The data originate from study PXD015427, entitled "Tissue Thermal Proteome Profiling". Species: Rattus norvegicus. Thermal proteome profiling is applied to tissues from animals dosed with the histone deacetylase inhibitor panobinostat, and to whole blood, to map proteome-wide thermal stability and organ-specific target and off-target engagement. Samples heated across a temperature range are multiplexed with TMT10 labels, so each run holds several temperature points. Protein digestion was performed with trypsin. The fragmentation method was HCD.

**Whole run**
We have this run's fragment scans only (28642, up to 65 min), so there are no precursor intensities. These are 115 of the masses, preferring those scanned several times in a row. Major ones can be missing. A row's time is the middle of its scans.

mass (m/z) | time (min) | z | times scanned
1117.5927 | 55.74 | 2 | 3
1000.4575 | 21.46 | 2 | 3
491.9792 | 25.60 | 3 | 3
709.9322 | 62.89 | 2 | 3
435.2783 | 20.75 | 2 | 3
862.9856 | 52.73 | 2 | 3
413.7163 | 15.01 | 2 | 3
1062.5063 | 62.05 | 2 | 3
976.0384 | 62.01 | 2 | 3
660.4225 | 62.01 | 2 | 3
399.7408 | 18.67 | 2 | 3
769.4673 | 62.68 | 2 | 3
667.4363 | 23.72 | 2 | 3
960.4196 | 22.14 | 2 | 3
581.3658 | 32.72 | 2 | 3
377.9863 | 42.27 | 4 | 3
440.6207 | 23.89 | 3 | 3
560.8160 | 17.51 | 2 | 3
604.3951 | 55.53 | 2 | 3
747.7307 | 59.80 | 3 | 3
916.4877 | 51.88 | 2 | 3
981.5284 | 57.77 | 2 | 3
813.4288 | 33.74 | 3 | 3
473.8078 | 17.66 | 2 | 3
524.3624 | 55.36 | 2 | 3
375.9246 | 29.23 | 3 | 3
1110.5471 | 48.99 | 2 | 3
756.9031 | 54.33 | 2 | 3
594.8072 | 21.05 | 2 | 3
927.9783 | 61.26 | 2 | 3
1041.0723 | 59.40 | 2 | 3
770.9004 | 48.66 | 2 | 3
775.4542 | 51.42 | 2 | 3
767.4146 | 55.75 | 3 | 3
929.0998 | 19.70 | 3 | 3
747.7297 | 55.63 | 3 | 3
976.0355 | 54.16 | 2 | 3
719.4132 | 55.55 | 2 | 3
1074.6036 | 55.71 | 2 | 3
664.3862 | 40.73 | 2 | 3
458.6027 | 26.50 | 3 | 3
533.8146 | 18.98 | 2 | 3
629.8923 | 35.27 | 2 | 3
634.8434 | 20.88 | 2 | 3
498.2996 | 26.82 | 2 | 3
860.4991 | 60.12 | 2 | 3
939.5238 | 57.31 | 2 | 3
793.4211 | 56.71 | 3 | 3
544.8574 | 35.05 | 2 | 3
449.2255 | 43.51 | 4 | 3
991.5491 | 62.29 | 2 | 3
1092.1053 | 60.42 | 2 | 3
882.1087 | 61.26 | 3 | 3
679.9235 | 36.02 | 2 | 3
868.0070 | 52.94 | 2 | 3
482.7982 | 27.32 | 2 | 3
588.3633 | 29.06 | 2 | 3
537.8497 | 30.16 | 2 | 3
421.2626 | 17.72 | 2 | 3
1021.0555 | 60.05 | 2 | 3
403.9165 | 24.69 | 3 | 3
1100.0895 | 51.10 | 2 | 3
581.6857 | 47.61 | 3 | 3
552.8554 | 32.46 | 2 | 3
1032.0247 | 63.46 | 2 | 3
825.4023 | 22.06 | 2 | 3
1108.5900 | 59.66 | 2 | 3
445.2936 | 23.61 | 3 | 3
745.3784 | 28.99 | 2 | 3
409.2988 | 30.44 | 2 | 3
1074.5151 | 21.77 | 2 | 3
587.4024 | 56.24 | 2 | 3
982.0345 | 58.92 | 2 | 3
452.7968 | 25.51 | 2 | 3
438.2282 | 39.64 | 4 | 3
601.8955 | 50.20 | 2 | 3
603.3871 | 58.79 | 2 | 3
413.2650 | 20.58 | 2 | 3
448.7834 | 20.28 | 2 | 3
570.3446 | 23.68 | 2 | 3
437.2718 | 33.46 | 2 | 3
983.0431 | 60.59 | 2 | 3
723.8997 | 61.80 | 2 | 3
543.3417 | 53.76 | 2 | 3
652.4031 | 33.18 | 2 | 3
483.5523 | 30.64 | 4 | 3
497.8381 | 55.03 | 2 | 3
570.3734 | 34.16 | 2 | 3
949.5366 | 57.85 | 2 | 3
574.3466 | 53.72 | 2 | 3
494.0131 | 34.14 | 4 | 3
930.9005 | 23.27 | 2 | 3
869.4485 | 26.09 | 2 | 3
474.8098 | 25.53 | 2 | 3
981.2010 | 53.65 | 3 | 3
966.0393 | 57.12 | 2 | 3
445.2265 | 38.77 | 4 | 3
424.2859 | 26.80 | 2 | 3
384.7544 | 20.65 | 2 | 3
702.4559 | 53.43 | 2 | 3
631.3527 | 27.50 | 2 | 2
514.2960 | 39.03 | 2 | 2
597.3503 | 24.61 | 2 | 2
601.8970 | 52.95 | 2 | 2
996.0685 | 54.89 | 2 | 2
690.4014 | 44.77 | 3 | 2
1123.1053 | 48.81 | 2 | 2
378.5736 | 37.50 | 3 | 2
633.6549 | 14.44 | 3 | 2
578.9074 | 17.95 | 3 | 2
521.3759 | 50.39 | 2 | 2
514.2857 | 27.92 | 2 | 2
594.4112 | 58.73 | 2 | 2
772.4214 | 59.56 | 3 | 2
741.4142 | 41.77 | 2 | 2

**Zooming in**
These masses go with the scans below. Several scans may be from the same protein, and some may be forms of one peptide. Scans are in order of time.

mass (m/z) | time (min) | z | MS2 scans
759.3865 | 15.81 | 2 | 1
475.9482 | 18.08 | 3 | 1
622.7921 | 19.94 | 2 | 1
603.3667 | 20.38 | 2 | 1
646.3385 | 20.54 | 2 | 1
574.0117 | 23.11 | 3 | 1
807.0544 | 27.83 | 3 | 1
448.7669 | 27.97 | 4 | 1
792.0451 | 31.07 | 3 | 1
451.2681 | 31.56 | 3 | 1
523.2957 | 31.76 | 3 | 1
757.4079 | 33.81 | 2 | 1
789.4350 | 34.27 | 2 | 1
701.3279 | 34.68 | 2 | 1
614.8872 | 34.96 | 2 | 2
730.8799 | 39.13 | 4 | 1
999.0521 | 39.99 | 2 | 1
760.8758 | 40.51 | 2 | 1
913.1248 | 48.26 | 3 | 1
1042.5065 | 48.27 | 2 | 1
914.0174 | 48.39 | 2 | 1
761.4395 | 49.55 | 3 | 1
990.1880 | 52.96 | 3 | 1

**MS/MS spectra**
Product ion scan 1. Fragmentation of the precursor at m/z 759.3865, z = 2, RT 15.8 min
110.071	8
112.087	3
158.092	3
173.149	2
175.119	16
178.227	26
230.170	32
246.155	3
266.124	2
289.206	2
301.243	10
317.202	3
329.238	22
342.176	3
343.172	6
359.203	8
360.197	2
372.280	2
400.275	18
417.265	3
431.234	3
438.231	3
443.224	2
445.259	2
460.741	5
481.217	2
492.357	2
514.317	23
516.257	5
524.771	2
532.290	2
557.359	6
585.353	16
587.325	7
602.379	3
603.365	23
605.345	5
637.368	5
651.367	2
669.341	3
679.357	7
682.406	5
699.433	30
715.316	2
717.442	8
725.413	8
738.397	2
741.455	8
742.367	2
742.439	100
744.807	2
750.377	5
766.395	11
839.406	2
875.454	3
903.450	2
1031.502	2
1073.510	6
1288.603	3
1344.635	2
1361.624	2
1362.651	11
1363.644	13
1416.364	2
Fragment ions: H immonium at 110.071, R-NH3 immonium at 112.087, y1-NH3 at 158.092, y1 at 175.119, intact tag at 230.170, a1 at 289.206, b1 at 317.202, y3-NH3 at 342.176, y3 at 359.203, a2 at 417.265, b6-H2O++ at 443.224, b2 at 445.259, b7++ at 516.257, b3 at 532.290, a4 at 651.367, b4 at 679.357, a5 at 738.397, parent-H2O++ at 750.377, b5 at 766.395, y7 at 839.406, a6 at 875.454, b6 at 903.450, b7 at 1031.502, y9 at 1073.510
Ranked matches:
#1 [+229.1629]-SQSFSHQQPSR 99%
Protein: Trafficking protein particle complex subunit 14 (Trappc14, A0A0G2KAX2)

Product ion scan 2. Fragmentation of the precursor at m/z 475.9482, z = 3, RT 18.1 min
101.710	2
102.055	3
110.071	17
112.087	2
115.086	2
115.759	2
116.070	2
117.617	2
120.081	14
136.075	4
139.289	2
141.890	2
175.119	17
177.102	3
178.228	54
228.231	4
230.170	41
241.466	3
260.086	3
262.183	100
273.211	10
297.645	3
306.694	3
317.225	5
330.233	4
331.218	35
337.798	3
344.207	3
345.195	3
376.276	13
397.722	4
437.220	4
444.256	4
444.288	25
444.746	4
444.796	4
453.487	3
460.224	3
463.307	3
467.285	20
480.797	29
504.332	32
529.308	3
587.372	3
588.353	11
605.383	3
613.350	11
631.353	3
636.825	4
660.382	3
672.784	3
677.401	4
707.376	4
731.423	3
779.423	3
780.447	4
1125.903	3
Fragment ions: -
Ranked matches: not identified

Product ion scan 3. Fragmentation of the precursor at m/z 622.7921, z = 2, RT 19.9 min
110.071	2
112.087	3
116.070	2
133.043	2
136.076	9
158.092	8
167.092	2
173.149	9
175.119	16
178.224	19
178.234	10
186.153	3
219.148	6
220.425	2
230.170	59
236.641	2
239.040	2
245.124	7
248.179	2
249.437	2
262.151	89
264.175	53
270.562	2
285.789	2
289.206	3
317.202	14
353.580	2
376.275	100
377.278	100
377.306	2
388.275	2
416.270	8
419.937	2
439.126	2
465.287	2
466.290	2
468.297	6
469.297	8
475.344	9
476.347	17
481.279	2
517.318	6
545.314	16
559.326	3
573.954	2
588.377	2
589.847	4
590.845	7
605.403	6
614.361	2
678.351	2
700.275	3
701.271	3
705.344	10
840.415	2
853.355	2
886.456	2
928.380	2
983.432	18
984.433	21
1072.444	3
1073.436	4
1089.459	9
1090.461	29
Fragment ions: R-NH3 immonium at 112.087, C(cam) immonium at 133.043, Y immonium at 136.076, y1-NH3 at 158.092, y1 at 175.119, intact tag at 230.170, y2-NH3 at 245.124, y2 at 262.151, a1 at 289.206, b1 at 317.202, a2 at 388.275, b2 at 416.270, internal C[+57.0215]YD at 439.126, a3 at 517.318, b3 at 545.314, y5 at 700.275, b4 at 705.344, y7 at 928.380, b6 at 983.432, b6 M+1 at 984.433
Ranked matches:
#1 [+229.1629]-SVEC[+57.0215]YDSR 98%
Protein: Kelch repeat and BTB domain-containing protein 8 (Kbtbd8, B1H285)

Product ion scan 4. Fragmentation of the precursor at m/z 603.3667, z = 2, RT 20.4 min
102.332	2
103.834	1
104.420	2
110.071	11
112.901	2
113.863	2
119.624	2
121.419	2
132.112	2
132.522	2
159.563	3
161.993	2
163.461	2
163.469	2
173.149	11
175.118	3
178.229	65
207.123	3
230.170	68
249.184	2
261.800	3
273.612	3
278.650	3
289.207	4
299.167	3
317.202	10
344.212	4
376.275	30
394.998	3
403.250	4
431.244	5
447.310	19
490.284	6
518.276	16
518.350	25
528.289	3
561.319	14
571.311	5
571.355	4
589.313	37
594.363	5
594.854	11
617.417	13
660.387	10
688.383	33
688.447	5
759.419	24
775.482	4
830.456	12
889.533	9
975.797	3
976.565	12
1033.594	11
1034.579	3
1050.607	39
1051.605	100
Fragment ions: intact tag at 230.170, a1 at 289.207, b1 at 317.202, y1 at 376.275, a2 at 403.250, b2 at 431.244, y2 at 447.310, a3 at 490.284, b3 at 518.276, y3 at 518.350, a4 at 561.319, b4 at 589.313, parent-H2O++ at 594.363, parent-NH3++ at 594.854, y4 at 617.417, a5 at 660.387, b5 at 688.383, b6 at 759.419, y6 at 775.482, b7 at 830.456, y7 at 889.533
Ranked matches:
#1 [+229.1629]-SNSAVAAK[+229.1629] 99%
Protein: Fanconi anemia group D2 protein homolog (Fancd2, Q6IV68)

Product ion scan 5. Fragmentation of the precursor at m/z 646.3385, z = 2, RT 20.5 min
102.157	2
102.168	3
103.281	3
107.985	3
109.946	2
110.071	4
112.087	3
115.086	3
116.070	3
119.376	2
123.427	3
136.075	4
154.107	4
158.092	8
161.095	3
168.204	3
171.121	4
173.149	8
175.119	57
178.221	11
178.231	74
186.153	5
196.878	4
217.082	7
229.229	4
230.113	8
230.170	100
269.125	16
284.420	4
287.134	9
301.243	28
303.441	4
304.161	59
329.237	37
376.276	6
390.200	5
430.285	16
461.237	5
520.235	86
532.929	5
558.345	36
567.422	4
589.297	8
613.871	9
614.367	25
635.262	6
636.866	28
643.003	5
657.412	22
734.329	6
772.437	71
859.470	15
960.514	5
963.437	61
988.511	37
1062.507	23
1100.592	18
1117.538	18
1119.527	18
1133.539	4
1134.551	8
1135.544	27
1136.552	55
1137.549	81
Fragment ions: R-NH3 immonium at 112.087, y1-NH3 at 158.092, y1 at 175.119, internal SE at 217.082, internal TQ at 230.113, intact tag at 230.170, y2-NH3 at 287.134, a1 at 301.243, y2 at 304.161, b1 at 329.237, b2 at 430.285, y4 at 520.235, b3 at 558.345, y5 at 635.262, b4 at 657.412, y6 at 734.329, b5 at 772.437, b6 at 859.470, a7 at 960.514, y8 at 963.437, b7 at 988.511
Ranked matches:
#1 [+229.1629]-VTQVDSEER 99%
Protein: Nuclear envelope integral membrane protein 1 (Nemp1, M0R7R7)

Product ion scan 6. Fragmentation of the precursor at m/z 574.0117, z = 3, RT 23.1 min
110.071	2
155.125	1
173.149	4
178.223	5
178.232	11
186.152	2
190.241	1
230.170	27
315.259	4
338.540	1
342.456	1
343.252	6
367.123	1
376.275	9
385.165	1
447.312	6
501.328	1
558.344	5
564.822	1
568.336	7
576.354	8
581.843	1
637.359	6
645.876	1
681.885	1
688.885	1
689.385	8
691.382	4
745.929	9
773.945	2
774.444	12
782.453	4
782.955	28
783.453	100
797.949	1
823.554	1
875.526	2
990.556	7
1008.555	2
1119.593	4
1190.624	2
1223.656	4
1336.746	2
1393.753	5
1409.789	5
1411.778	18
Fragment ions: intact tag at 230.170, a1 at 315.259, b1 at 343.252, y1 at 376.275, y2 at 447.312, b3 at 558.344, parent-NH3+++ at 568.336, y3 at 576.354, y6++ at 581.843, b7++ at 637.359, y7++ at 645.876, y8++ at 689.385, y4 at 691.382
Ranked matches:
#1 [+229.1629]-LSQNK[+229.1629]DEAK[+229.1629] 99%
Protein: Poly [ADP-ribose] polymerase 1 (Parp1, P27008)

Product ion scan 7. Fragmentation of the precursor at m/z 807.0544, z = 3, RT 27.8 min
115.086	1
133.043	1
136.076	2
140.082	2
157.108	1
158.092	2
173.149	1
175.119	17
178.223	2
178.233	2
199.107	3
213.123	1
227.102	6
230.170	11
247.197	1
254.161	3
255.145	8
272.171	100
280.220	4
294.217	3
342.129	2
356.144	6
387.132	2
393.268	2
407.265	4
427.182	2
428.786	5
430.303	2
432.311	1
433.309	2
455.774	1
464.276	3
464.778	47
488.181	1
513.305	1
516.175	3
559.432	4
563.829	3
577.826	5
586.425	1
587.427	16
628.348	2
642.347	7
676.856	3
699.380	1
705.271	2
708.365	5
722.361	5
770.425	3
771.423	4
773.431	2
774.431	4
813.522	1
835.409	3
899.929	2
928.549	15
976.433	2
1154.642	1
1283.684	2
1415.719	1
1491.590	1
Fragment ions: C(cam) immonium at 133.043, Y immonium at 136.076, y1-H2O at 157.108, y1-NH3 at 158.092, y1 at 175.119, internal PE-CO at 199.107, internal PE at 227.102, intact tag at 230.170, y2-H2O at 254.161, y2-NH3 at 255.145, y2 at 272.171, b1++ at 294.217, internal PED at 342.129, internal PEE at 356.144, internal EC[+57.0215]P at 387.132, b3++ at 407.265, internal PEEA at 427.182, b4-H2O++ at 455.774, b4++ at 464.778, b5++ at 513.305, internal PEEC[+57.0215] at 516.175, a1 at 559.432, b6++ at 577.826, b1 at 587.427, b7++ at 642.347, internal PEEAYD at 705.271, b8++ at 722.361, b3 at 813.522, b10++ at 835.409, b11++ at 899.929, b4 at 928.549, y8 at 976.433, b6 at 1154.642, b7 at 1283.684, y12 at 1491.590
Ranked matches:
#1 [+229.1629]-K[+229.1629]PEDPEEC[+57.0215]PEEAYDPR 99%
Protein: NEFA-interacting nuclear protein NIP30 (Psme3ip1, Q6AY90)

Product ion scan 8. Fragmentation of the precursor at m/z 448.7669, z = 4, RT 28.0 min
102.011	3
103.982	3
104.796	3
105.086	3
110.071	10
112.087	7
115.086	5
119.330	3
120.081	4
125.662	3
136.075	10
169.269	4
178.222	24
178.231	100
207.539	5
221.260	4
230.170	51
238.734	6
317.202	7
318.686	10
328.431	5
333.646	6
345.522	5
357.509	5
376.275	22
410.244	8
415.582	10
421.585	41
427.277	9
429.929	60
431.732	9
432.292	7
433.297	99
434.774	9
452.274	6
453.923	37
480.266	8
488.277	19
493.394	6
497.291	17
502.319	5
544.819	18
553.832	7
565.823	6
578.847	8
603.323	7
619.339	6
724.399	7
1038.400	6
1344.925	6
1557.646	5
Fragment ions: R-NH3 immonium at 112.087, Y immonium at 136.075, intact tag at 230.170, b1 at 317.202, b3++ at 318.686, y1 at 376.275, b8+++ at 415.582, b5++ at 431.732, y2 at 433.297, a2 at 452.274, b9+++ at 453.923, b2 at 480.266, b6++ at 488.277, b7++ at 544.819, y8++ at 578.847, b3-NH3 at 619.339, internal PELIRD at 724.399
Ranked matches:
#1 [+229.1629]-SYRPELIRDGK[+229.1629] 99%
Protein: D-aminoacyl-tRNA deacylase (Dtd1, B0K014)

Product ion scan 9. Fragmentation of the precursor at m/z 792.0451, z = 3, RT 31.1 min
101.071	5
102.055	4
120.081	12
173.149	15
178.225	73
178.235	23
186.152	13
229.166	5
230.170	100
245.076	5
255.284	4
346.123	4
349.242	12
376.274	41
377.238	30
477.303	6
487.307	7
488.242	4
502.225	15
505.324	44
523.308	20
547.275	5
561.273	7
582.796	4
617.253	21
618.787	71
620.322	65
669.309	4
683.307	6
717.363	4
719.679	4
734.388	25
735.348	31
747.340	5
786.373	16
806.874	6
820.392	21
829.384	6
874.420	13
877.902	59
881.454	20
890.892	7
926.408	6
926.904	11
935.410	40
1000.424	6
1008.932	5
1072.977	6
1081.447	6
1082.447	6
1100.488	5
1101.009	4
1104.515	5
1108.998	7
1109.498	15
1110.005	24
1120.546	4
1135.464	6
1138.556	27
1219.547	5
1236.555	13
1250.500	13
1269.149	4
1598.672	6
Fragment ions: Q immonium at 101.071, E immonium at 102.055, F immonium at 120.081, intact tag at 230.170, internal ED at 245.076, internal TED at 346.123, a1 at 349.242, y1 at 376.274, b1 at 377.238, a2 at 477.303, y2-H2O at 487.307, b6-NH3++ at 488.242, internal DRTE at 502.225, y2 at 505.324, b7++ at 561.273, b8++ at 618.787, b3 at 620.322, b9++ at 683.307, y4-NH3 at 717.363, y4 at 734.388, b4 at 735.348, b10++ at 747.340, parent-NH3+++ at 786.373, y11++ at 820.392, b5-NH3 at 874.420, b12++ at 877.902, y5 at 881.454, b13-H2O++ at 926.408, b13-NH3++ at 926.904, b13++ at 935.410, b7-NH3 at 1104.515, y7-H2O at 1120.546, y7 at 1138.556, b8-NH3 at 1219.547, b8 at 1236.555
Ranked matches:
#1 [+229.1629]-FQN[+0.9840]DRTEDEQFNDEK[+229.1629] 90%
#2 [+229.1629]-FQ[+0.9840]NDRTEDEQFNDEK[+229.1629] 10%
Too few site-determining ions to place the modification firmly.
Protein: a variant or close relative of Calcium binding protein 39-like (Cab39l, F7FIZ4)

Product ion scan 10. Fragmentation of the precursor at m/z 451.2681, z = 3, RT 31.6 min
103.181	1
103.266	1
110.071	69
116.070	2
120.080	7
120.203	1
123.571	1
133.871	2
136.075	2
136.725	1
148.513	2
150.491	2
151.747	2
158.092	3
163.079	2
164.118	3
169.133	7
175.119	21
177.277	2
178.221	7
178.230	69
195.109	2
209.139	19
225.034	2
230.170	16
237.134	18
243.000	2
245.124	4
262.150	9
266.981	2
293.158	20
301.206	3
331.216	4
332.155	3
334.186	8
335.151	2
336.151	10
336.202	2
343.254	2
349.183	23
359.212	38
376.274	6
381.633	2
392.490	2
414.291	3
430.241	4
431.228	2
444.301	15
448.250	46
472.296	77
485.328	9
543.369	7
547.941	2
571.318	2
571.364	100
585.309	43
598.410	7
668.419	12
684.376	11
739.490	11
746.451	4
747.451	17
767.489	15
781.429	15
Fragment ions: H immonium at 110.071, y1-NH3 at 158.092, y1 at 175.119, internal VH-CO at 209.139, intact tag at 230.170, internal VH at 237.134, y2-NH3 at 245.124, y2 at 262.150, y5++ at 293.158, a1 at 331.216, y3-NH3 at 332.155, internal PVH at 334.186, internal VHV at 336.202, y3 at 349.183, b1 at 359.212, y4-H2O at 430.241, y4-NH3 at 431.228, a2 at 444.301, y4 at 448.250, b2 at 472.296, a3 at 543.369, b3 at 571.364, y5 at 585.309, b4 at 668.419, y6 at 684.376, a5 at 739.490, b5 at 767.489, y7 at 781.429
Ranked matches:
#1 [+229.1629]-EIVPVHVSSR 99%
Protein: Acetyl-CoA acetyltransferase, cytosolic (Acat2, Q5XI22)

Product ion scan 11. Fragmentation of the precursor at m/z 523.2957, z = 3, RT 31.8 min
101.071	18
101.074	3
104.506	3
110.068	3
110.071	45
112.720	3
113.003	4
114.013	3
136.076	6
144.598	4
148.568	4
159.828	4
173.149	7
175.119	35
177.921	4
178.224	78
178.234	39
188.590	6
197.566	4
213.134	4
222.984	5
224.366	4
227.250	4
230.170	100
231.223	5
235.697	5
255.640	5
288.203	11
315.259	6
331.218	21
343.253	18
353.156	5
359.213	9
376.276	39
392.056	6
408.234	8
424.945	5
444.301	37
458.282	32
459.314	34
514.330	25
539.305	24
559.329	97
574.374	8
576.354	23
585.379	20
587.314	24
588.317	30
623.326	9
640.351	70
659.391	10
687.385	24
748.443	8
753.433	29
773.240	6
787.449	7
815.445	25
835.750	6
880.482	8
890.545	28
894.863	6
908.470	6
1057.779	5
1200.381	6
Fragment ions: Q immonium at 101.071, H immonium at 110.071, y1 at 175.119, y3++ at 213.134, intact tag at 230.170, y2 at 288.203, b1 at 331.218, internal TNH at 353.156, y3-NH3 at 408.234, b2 at 444.301, y4 at 539.305, b3 at 559.329, y5-NH3 at 623.326, y5 at 640.351, a4 at 659.391, b4 at 687.385, y6 at 753.433, a5 at 787.449, b5 at 815.445
Ranked matches:
#1 [+229.1629]-TLN[+0.9840]QQLTNHIR 99%
Protein: Dynamin-2 (Dnm2, P39052)

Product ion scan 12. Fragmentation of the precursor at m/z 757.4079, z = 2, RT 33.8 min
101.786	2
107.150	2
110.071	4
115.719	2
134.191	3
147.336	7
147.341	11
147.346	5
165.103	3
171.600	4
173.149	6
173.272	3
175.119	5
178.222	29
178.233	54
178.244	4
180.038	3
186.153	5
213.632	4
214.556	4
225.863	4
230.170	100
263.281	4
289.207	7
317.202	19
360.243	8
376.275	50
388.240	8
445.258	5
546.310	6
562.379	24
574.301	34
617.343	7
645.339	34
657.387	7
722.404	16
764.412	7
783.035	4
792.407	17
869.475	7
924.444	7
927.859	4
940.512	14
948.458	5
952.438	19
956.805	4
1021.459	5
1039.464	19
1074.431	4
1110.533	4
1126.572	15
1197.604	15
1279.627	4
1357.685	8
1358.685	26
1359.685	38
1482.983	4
Fragment ions: intact tag at 230.170, a1 at 289.207, b1 at 317.202, a2 at 360.243, y1 at 376.275, b2 at 388.240, b3 at 445.258, a4 at 546.310, y3 at 562.379, b4 at 574.301, a5 at 617.343, b5 at 645.339, y4 at 722.404, a6 at 764.412, b6 at 792.407, y5 at 869.475, a7 at 924.444, y6 at 940.512, b7 at 952.438, b8-H2O at 1021.459, b8 at 1039.464, y8 at 1126.572, y9 at 1197.604
Ranked matches:
#1 [+229.1629]-SAGEAFC[+57.0215]SVK[+229.1629] 99%
Protein: Interferon gamma inducible protein, isoform CRA_a (Ifi47, A6HDU9)

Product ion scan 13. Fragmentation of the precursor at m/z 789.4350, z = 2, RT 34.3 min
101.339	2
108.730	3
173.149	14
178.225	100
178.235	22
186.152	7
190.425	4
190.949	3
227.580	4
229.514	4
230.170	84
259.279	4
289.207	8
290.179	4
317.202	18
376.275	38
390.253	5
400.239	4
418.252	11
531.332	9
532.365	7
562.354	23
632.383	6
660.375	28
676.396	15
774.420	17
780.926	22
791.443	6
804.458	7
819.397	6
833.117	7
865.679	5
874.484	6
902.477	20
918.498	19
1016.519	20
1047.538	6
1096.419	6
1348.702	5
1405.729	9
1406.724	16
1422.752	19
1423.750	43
Fragment ions: intact tag at 230.170, a1 at 289.207, b1 at 317.202, y1 at 376.275, a2 at 390.253, b2-H2O at 400.239, b2 at 418.252, b3 at 531.332, y2 at 562.354, a4 at 632.383, b4 at 660.375, y3 at 676.396, b5 at 774.420, parent-NH3++ at 780.926, y4 at 804.458, a6 at 874.484, b6 at 902.477, y5 at 918.498, b7 at 1016.519, y6 at 1047.538
Ranked matches:
#1 [+229.1629]-STLENQNWK[+229.1629] 99%
Protein: Condensin complex subunit 2 (Ncaph, A0A8I5ZVL6)

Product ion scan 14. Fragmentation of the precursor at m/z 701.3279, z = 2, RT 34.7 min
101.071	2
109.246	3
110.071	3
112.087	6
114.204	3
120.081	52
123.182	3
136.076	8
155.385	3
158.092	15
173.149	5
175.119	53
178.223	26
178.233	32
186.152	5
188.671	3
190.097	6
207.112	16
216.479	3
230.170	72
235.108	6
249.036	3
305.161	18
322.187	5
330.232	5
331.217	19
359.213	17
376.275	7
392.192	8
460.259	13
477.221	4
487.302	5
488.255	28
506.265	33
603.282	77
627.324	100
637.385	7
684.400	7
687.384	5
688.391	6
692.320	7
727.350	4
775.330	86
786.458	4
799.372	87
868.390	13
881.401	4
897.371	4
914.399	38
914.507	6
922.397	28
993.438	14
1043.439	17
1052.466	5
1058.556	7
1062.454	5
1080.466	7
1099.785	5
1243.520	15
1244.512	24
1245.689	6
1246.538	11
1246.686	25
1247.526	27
Fragment ions: R-NH3 immonium at 112.087, F immonium at 120.081, y1-NH3 at 158.092, y1 at 175.119, internal SF-CO at 207.112, intact tag at 230.170, internal SF at 235.108, y2-NH3 at 305.161, y2 at 322.187, a1 at 331.217, b1 at 359.213, y3-NH3 at 392.192, a2 at 460.259, b2 at 488.255, b3 at 603.282, y5 at 627.324, parent-H2O++ at 692.320, b5 at 775.330, y7 at 799.372, y8-NH3 at 897.371, y8 at 914.399, b6 at 922.397, b7 at 993.438, y9 at 1043.439, a8 at 1052.466, b8-H2O at 1062.454, b8 at 1080.466
Ranked matches:
#1 [+229.1629]-EEN[+0.9840]GDFASFR 99%
Protein: a variant or close relative of Histidine-rich glycoprotein (Hrg, Q99PS8)

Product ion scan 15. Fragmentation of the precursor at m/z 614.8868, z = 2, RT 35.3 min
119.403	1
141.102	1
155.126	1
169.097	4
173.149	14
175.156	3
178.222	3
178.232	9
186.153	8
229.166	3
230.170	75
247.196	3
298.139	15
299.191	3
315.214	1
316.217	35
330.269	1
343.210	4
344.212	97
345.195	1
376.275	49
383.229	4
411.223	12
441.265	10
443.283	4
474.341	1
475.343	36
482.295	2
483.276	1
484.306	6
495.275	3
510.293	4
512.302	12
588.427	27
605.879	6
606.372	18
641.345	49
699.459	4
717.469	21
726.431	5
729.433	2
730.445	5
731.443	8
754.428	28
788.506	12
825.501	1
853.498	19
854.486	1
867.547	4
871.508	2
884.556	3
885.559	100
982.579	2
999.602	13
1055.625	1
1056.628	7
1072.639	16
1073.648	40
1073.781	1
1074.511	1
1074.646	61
Fragment ions: internal PA-CO at 141.102, internal PA at 169.097, intact tag at 230.170, internal PAE at 298.139, a1 at 316.217, b1 at 344.212, y1 at 376.275, internal PAEI at 411.223, b2 at 441.265, y6++ at 443.283, y2 at 475.343, a3 at 484.306, b3-NH3 at 495.275, internal PAEIV at 510.293, b3 at 512.302, y3 at 588.427, parent-H2O++ at 605.879, parent-NH3++ at 606.372, b4 at 641.345, y4-H2O at 699.459, y4 at 717.469, a5 at 726.431, b5 at 754.428, y5 at 788.506, a6 at 825.501, b6 at 853.498, y6-H2O at 867.547, y6 at 885.559
Ranked matches:
#1 [+229.1629]-NPAEIVK[+229.1629] 99%
Protein: Calcium binding protein 39-like (Cab39l, F7FIZ4)

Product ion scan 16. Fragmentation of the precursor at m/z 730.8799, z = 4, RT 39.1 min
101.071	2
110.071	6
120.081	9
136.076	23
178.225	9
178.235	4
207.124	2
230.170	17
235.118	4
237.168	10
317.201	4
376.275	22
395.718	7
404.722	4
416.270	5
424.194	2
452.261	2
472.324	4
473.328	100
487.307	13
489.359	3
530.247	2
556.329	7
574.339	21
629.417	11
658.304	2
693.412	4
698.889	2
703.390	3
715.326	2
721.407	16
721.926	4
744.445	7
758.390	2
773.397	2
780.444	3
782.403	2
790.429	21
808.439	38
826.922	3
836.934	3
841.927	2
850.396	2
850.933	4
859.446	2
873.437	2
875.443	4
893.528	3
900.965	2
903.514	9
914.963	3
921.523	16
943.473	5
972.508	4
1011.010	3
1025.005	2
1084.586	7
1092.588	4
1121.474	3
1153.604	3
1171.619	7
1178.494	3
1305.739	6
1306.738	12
Fragment ions: Q immonium at 101.071, H immonium at 110.071, F immonium at 120.081, Y immonium at 136.076, internal PH-CO at 207.124, intact tag at 230.170, internal PH at 235.118, y2++ at 237.168, b1 at 317.201, y1 at 376.275, b2 at 416.270, internal TGHQ at 424.194, y2 at 473.328, b3 at 487.307, internal PHTGH at 530.247, b4-H2O at 556.329, b4 at 574.339, y4 at 629.417, internal PHTGHQ at 658.304, a5 at 693.412, b5-H2O at 703.390, b5 at 721.407, y5 at 744.445, y12++ at 758.390, b13-H2O++ at 773.397, a6 at 780.444, b13++ at 782.403, b6-H2O at 790.429, b6 at 808.439, y13++ at 826.922, b14-H2O++ at 841.927, b14++ at 850.933, y14++ at 875.443, a7 at 893.528, b7-H2O at 903.514, b15++ at 914.963, b7 at 921.523, b16++ at 943.473, b17++ at 1025.005, b8 at 1084.586, y8 at 1092.588, b9-H2O at 1153.604, b9 at 1171.619
Ranked matches:
#1 [+229.1629]-SVASFSIYSPHTGHQGYQDGVPK[+229.1629] 99%
Protein: Carboxypeptidase Q (Cpq, Q6IRK9)

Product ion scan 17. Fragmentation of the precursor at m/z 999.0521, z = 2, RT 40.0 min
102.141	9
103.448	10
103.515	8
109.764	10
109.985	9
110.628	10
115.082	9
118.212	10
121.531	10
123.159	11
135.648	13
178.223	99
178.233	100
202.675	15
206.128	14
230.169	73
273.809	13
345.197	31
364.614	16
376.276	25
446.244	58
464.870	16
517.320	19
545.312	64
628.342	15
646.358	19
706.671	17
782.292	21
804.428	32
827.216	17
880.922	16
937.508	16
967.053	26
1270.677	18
Fragment ions: intact tag at 230.169, b1 at 345.197, y1 at 376.276, b2 at 446.244, a3 at 517.320, b3 at 545.312, b4 at 646.358, b6 at 804.428, parent-CH4SO++ at 967.053
Ranked matches:
#1 [+229.1629]-DTVTTGLTGTM[+15.9949]NLAK[+229.1629] 90%
Protein: Perilipin 4 (Plin4, M0R7S5)

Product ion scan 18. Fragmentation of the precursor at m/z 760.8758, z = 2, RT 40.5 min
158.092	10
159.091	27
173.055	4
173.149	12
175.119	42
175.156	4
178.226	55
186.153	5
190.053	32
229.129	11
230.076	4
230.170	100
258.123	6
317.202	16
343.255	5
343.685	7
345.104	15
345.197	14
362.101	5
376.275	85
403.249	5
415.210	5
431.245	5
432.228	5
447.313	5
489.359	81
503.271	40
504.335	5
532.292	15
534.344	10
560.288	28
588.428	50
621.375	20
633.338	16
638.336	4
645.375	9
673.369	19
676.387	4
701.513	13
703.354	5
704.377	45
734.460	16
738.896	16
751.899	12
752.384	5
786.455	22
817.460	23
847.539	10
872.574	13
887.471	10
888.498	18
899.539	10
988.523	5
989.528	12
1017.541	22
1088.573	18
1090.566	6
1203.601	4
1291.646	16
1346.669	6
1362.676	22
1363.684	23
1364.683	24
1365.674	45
Fragment ions: b1 at 190.053, internal DGG at 230.076, intact tag at 230.170, internal DGGD at 345.104, b3 at 362.101, y1 at 376.275, y2 at 489.359, y3 at 588.428, y4 at 701.513, y6 at 872.574
Ranked matches:
#1 [+42.0106]-M[+15.9949]DGGDDGNLVIK[+229.1629] 99%
Protein: NEFA-interacting nuclear protein NIP30 (Psme3ip1, Q6AY90)

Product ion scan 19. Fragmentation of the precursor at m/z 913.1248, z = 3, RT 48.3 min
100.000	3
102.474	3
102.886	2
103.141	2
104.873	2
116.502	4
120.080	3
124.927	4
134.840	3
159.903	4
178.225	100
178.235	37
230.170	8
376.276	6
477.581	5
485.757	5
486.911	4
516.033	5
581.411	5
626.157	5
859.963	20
Fragment ions: -
Ranked matches: no peptide assigned

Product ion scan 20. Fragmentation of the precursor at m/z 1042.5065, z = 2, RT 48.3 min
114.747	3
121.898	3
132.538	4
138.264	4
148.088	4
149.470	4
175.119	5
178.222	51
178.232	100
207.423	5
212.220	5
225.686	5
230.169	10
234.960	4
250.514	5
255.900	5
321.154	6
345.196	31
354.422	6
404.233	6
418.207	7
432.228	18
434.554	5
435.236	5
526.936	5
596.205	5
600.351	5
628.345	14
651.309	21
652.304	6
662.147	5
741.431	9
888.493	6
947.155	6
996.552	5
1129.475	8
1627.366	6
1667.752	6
Fragment ions: y1 at 175.119, intact tag at 230.169, y2-NH3 at 321.154, b1 at 345.196, a2 at 404.233, y3-NH3 at 418.207, b2 at 432.228, y3 at 435.236, a4 at 600.351, b4 at 628.345, y5 at 651.309, b5 at 741.431, y9 at 1129.475
Ranked matches:
#1 [+229.1629]-DSPVLVDSFEDSEPYR 99%
Protein: Histidine-rich glycoprotein (Hrg, Q99PS8)

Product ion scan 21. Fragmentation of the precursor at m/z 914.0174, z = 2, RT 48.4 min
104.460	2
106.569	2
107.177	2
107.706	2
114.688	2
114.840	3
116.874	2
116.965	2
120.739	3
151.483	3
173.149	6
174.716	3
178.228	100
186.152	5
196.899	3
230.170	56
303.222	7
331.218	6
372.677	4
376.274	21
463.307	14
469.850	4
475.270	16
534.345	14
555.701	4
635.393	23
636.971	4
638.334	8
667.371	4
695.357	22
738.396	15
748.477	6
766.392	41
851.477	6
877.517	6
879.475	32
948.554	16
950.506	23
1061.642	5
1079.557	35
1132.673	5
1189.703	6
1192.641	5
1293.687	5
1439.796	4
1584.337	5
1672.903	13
Fragment ions: intact tag at 230.170, a1 at 303.222, b1 at 331.218, y1 at 376.274, y2 at 463.307, b3 at 475.270, y3 at 534.345, y4 at 635.393, b4 at 638.334, b5 at 695.357, a6 at 738.396, y5 at 748.477, b6 at 766.392, a7 at 851.477, y6 at 877.517, b7 at 879.475, y7 at 948.554, b8 at 950.506, y8 at 1061.642, b9 at 1079.557, y9 at 1132.673, y10 at 1189.703, b10 at 1192.641, b11 at 1293.687, y12 at 1439.796
Ranked matches:
#1 [+229.1629]-TGSYGALAEITASK[+229.1629] 99%
Protein: Protein phosphatase 1 regulatory subunit 12A (Ppp1r12a, Q10728)

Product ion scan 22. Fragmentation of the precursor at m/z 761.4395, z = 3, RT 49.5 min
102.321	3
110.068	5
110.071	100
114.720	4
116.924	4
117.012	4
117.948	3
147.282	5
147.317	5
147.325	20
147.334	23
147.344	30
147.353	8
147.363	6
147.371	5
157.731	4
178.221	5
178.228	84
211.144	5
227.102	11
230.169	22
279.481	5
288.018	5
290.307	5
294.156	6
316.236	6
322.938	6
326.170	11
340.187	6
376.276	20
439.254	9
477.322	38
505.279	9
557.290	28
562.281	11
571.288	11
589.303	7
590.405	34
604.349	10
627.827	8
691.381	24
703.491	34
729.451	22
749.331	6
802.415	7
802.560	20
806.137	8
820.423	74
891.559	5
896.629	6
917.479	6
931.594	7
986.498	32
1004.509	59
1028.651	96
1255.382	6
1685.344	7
Fragment ions: H immonium at 110.071, internal LP at 211.144, internal EP at 227.102, intact tag at 230.169, internal PEV at 326.170, internal LPE at 340.187, y1 at 376.276, internal LPEV at 439.254, y2 at 477.322, b3 at 505.279, b9-H2O++ at 562.281, b9++ at 571.288, y3 at 590.405, b4 at 604.349, b10++ at 627.827, b5 at 691.381, y4 at 703.491, b6-H2O at 802.415, y5 at 802.560, b6 at 820.423, b7 at 917.479, y6 at 931.594, b8-H2O at 986.498, b8 at 1004.509, y7 at 1028.651
Ranked matches:
#1 [+229.1629]-SSTVSEPSHLPEVLLTK[+229.1629] 99%
Protein: PIH1 domain containing 2 (Pih1d2, A0ABK0L284)

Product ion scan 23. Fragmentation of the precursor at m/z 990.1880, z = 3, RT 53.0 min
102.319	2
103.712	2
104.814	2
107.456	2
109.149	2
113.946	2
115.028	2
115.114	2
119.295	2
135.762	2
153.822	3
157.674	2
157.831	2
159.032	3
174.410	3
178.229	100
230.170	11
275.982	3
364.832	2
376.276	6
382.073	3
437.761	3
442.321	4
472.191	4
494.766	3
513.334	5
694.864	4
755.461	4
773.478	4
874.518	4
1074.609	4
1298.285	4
Fragment ions: intact tag at 230.170, y1 at 376.276, b2 at 442.321, y2 at 513.334, y4 at 755.461, b4 at 773.478, b5 at 874.518, b7 at 1074.609
Ranked matches:
#1 [+229.1629]-LVLW[+31.9898]TAEEQGGVGASQYYELHK[+229.1629] 40%
#2 other 60%
Protein: Carboxypeptidase Q (Cpq, Q6IRK9), if the peptide is right

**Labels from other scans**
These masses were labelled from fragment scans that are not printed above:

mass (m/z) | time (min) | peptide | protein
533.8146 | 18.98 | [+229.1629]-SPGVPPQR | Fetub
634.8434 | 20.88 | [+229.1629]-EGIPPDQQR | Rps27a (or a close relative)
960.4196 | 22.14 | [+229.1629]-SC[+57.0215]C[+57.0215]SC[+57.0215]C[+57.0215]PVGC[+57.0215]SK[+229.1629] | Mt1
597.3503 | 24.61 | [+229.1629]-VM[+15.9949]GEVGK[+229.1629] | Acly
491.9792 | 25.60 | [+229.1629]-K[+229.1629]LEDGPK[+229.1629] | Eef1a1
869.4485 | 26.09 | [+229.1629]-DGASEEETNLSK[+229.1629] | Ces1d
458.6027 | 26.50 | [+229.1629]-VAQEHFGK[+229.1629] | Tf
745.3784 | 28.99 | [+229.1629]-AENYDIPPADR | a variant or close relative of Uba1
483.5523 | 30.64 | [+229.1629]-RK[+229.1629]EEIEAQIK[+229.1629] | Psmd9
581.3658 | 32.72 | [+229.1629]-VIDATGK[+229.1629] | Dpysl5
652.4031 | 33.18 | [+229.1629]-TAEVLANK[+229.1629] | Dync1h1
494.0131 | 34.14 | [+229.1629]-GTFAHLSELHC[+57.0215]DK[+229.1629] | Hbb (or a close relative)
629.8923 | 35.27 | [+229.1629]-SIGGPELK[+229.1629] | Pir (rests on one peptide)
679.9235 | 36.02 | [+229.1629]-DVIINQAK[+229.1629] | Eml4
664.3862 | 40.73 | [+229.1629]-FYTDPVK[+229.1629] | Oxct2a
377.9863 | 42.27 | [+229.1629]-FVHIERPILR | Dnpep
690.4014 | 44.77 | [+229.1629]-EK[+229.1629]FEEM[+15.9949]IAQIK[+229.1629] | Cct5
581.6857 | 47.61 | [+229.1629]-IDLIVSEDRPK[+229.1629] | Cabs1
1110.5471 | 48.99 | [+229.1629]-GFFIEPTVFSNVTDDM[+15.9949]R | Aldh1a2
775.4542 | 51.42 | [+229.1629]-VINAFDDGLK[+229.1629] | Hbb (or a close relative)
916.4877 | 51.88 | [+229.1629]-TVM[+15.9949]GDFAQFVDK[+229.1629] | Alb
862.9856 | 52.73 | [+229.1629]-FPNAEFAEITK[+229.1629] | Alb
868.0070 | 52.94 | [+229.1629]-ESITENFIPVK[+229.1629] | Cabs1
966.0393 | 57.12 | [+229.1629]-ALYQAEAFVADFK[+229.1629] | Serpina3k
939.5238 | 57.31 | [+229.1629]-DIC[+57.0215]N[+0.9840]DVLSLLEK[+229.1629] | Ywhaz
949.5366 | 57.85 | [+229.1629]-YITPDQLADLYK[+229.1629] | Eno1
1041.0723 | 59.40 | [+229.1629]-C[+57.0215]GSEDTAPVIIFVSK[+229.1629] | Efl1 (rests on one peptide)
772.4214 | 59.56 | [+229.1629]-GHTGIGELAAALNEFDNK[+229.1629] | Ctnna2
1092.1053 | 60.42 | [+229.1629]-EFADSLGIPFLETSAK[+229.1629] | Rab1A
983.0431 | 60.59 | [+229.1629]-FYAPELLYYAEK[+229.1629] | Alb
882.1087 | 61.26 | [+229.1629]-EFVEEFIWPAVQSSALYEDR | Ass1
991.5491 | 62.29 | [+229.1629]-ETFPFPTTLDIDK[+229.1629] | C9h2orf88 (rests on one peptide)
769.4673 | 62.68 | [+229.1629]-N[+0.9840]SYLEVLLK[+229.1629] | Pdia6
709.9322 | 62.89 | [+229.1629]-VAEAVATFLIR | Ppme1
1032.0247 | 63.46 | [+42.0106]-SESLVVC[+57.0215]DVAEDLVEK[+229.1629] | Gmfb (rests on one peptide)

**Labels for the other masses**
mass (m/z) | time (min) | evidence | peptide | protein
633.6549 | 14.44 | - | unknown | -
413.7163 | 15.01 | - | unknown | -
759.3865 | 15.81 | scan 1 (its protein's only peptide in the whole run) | [+229.1629]-SQSFSHQQPSR | Trappc14 (rests on one peptide)
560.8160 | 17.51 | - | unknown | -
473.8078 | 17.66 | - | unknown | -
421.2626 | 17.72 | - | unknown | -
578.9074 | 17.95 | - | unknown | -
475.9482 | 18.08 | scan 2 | unknown | -
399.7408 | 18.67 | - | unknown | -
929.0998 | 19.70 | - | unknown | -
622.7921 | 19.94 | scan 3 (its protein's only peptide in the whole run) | [+229.1629]-SVEC[+57.0215]YDSR | Kbtbd8 (rests on one peptide)
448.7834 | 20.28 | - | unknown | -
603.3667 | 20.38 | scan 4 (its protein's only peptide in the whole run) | [+229.1629]-SNSAVAAK[+229.1629] | Fancd2 (rests on one peptide)
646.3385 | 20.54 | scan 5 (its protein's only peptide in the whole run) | [+229.1629]-VTQVDSEER | Nemp1 (rests on one peptide)
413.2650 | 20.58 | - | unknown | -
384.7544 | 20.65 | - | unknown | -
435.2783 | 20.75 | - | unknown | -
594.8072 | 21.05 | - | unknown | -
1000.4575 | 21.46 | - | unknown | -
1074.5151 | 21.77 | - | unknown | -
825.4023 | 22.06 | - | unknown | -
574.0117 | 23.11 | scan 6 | [+229.1629]-LSQNK[+229.1629]DEAK[+229.1629] | Parp1
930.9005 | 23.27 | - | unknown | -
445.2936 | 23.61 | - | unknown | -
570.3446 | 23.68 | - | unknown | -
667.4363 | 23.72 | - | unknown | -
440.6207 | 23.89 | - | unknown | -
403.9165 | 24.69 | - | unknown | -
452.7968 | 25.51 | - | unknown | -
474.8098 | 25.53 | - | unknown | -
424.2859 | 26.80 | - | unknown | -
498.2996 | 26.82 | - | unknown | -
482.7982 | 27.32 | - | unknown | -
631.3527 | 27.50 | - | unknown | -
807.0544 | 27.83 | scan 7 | [+229.1629]-K[+229.1629]PEDPEEC[+57.0215]PEEAYDPR | Psme3ip1
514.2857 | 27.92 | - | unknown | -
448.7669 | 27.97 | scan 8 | [+229.1629]-SYRPELIRDGK[+229.1629] | Dtd1
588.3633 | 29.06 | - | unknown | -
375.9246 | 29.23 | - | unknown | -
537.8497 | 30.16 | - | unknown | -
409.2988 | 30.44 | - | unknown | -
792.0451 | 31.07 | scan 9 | [+229.1629]-FQN[+0.9840]DRTEDEQFNDEK[+229.1629] (site uncertain) | a variant or close relative of Cab39l
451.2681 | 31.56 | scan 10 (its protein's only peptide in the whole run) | [+229.1629]-EIVPVHVSSR | Acat2 (rests on one peptide)
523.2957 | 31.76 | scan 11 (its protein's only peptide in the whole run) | [+229.1629]-TLN[+0.9840]QQLTNHIR | Dnm2 (rests on one peptide)
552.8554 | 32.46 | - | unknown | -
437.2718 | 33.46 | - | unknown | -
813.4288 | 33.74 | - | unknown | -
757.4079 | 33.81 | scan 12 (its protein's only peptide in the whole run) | [+229.1629]-SAGEAFC[+57.0215]SVK[+229.1629] | Ifi47 (rests on one peptide)
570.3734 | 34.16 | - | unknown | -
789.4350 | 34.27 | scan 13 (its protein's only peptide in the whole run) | [+229.1629]-STLENQNWK[+229.1629] | Ncaph (rests on one peptide)
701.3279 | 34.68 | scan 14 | [+229.1629]-EEN[+0.9840]GDFASFR | a variant or close relative of Hrg
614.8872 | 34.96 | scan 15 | [+229.1629]-NPAEIVK[+229.1629] | Cab39l
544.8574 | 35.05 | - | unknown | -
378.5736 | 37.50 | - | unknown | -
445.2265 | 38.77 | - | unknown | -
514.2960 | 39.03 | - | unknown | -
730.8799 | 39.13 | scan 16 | [+229.1629]-SVASFSIYSPHTGHQGYQDGVPK[+229.1629] | Cpq
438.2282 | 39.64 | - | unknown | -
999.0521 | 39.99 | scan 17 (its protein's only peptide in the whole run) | [+229.1629]-DTVTTGLTGTM[+15.9949]NLAK[+229.1629] | Plin4 (rests on one peptide)
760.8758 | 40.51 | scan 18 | [+42.0106]-M[+15.9949]DGGDDGNLVIK[+229.1629] | Psme3ip1
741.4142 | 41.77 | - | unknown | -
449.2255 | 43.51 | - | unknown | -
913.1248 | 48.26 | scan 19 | unknown | -
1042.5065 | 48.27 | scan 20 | [+229.1629]-DSPVLVDSFEDSEPYR | Hrg
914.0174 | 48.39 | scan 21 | [+229.1629]-TGSYGALAEITASK[+229.1629] | Ppp1r12a
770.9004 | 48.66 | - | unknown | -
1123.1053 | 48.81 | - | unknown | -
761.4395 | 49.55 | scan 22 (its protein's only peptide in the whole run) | [+229.1629]-SSTVSEPSHLPEVLLTK[+229.1629] | Pih1d2 (rests on one peptide)
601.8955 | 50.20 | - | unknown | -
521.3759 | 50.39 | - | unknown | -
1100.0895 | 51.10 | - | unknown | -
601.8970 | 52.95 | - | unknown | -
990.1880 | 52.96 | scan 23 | [+229.1629]-LVLW[+31.9898]TAEEQGGVGASQYYELHK[+229.1629] (only a guess) | Cpq, if the peptide is right
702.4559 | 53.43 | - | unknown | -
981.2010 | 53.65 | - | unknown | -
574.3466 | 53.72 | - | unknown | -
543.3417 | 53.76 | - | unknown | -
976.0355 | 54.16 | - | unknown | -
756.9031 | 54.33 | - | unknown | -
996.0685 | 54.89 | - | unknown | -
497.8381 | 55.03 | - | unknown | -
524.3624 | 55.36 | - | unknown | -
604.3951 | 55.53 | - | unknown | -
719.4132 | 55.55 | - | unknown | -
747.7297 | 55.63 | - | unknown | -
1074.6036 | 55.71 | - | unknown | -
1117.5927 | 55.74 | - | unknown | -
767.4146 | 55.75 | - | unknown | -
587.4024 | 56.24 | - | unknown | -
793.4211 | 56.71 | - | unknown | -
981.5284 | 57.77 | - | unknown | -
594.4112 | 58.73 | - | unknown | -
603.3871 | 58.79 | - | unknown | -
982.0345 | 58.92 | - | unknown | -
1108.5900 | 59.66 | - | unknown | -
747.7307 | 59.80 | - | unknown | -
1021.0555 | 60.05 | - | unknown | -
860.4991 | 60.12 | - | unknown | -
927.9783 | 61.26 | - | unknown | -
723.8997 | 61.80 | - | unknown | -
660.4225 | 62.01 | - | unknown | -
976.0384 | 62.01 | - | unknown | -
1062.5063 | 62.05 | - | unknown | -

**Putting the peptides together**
- Scans 7 and 18: 2 peptides of NEFA-interacting nuclear protein NIP30 (Psme3ip1, Q6AY90). These scans cover residues 1-12 and 37-52 of its 254 residues.
- Scans 9 and 15: 2 peptides of Calcium binding protein 39-like (Cab39l, F7FIZ4) or of its close relatives.
- Scans 14 and 20: 2 peptides of Histidine-rich glycoprotein (Hrg, Q99PS8) or of its close relatives.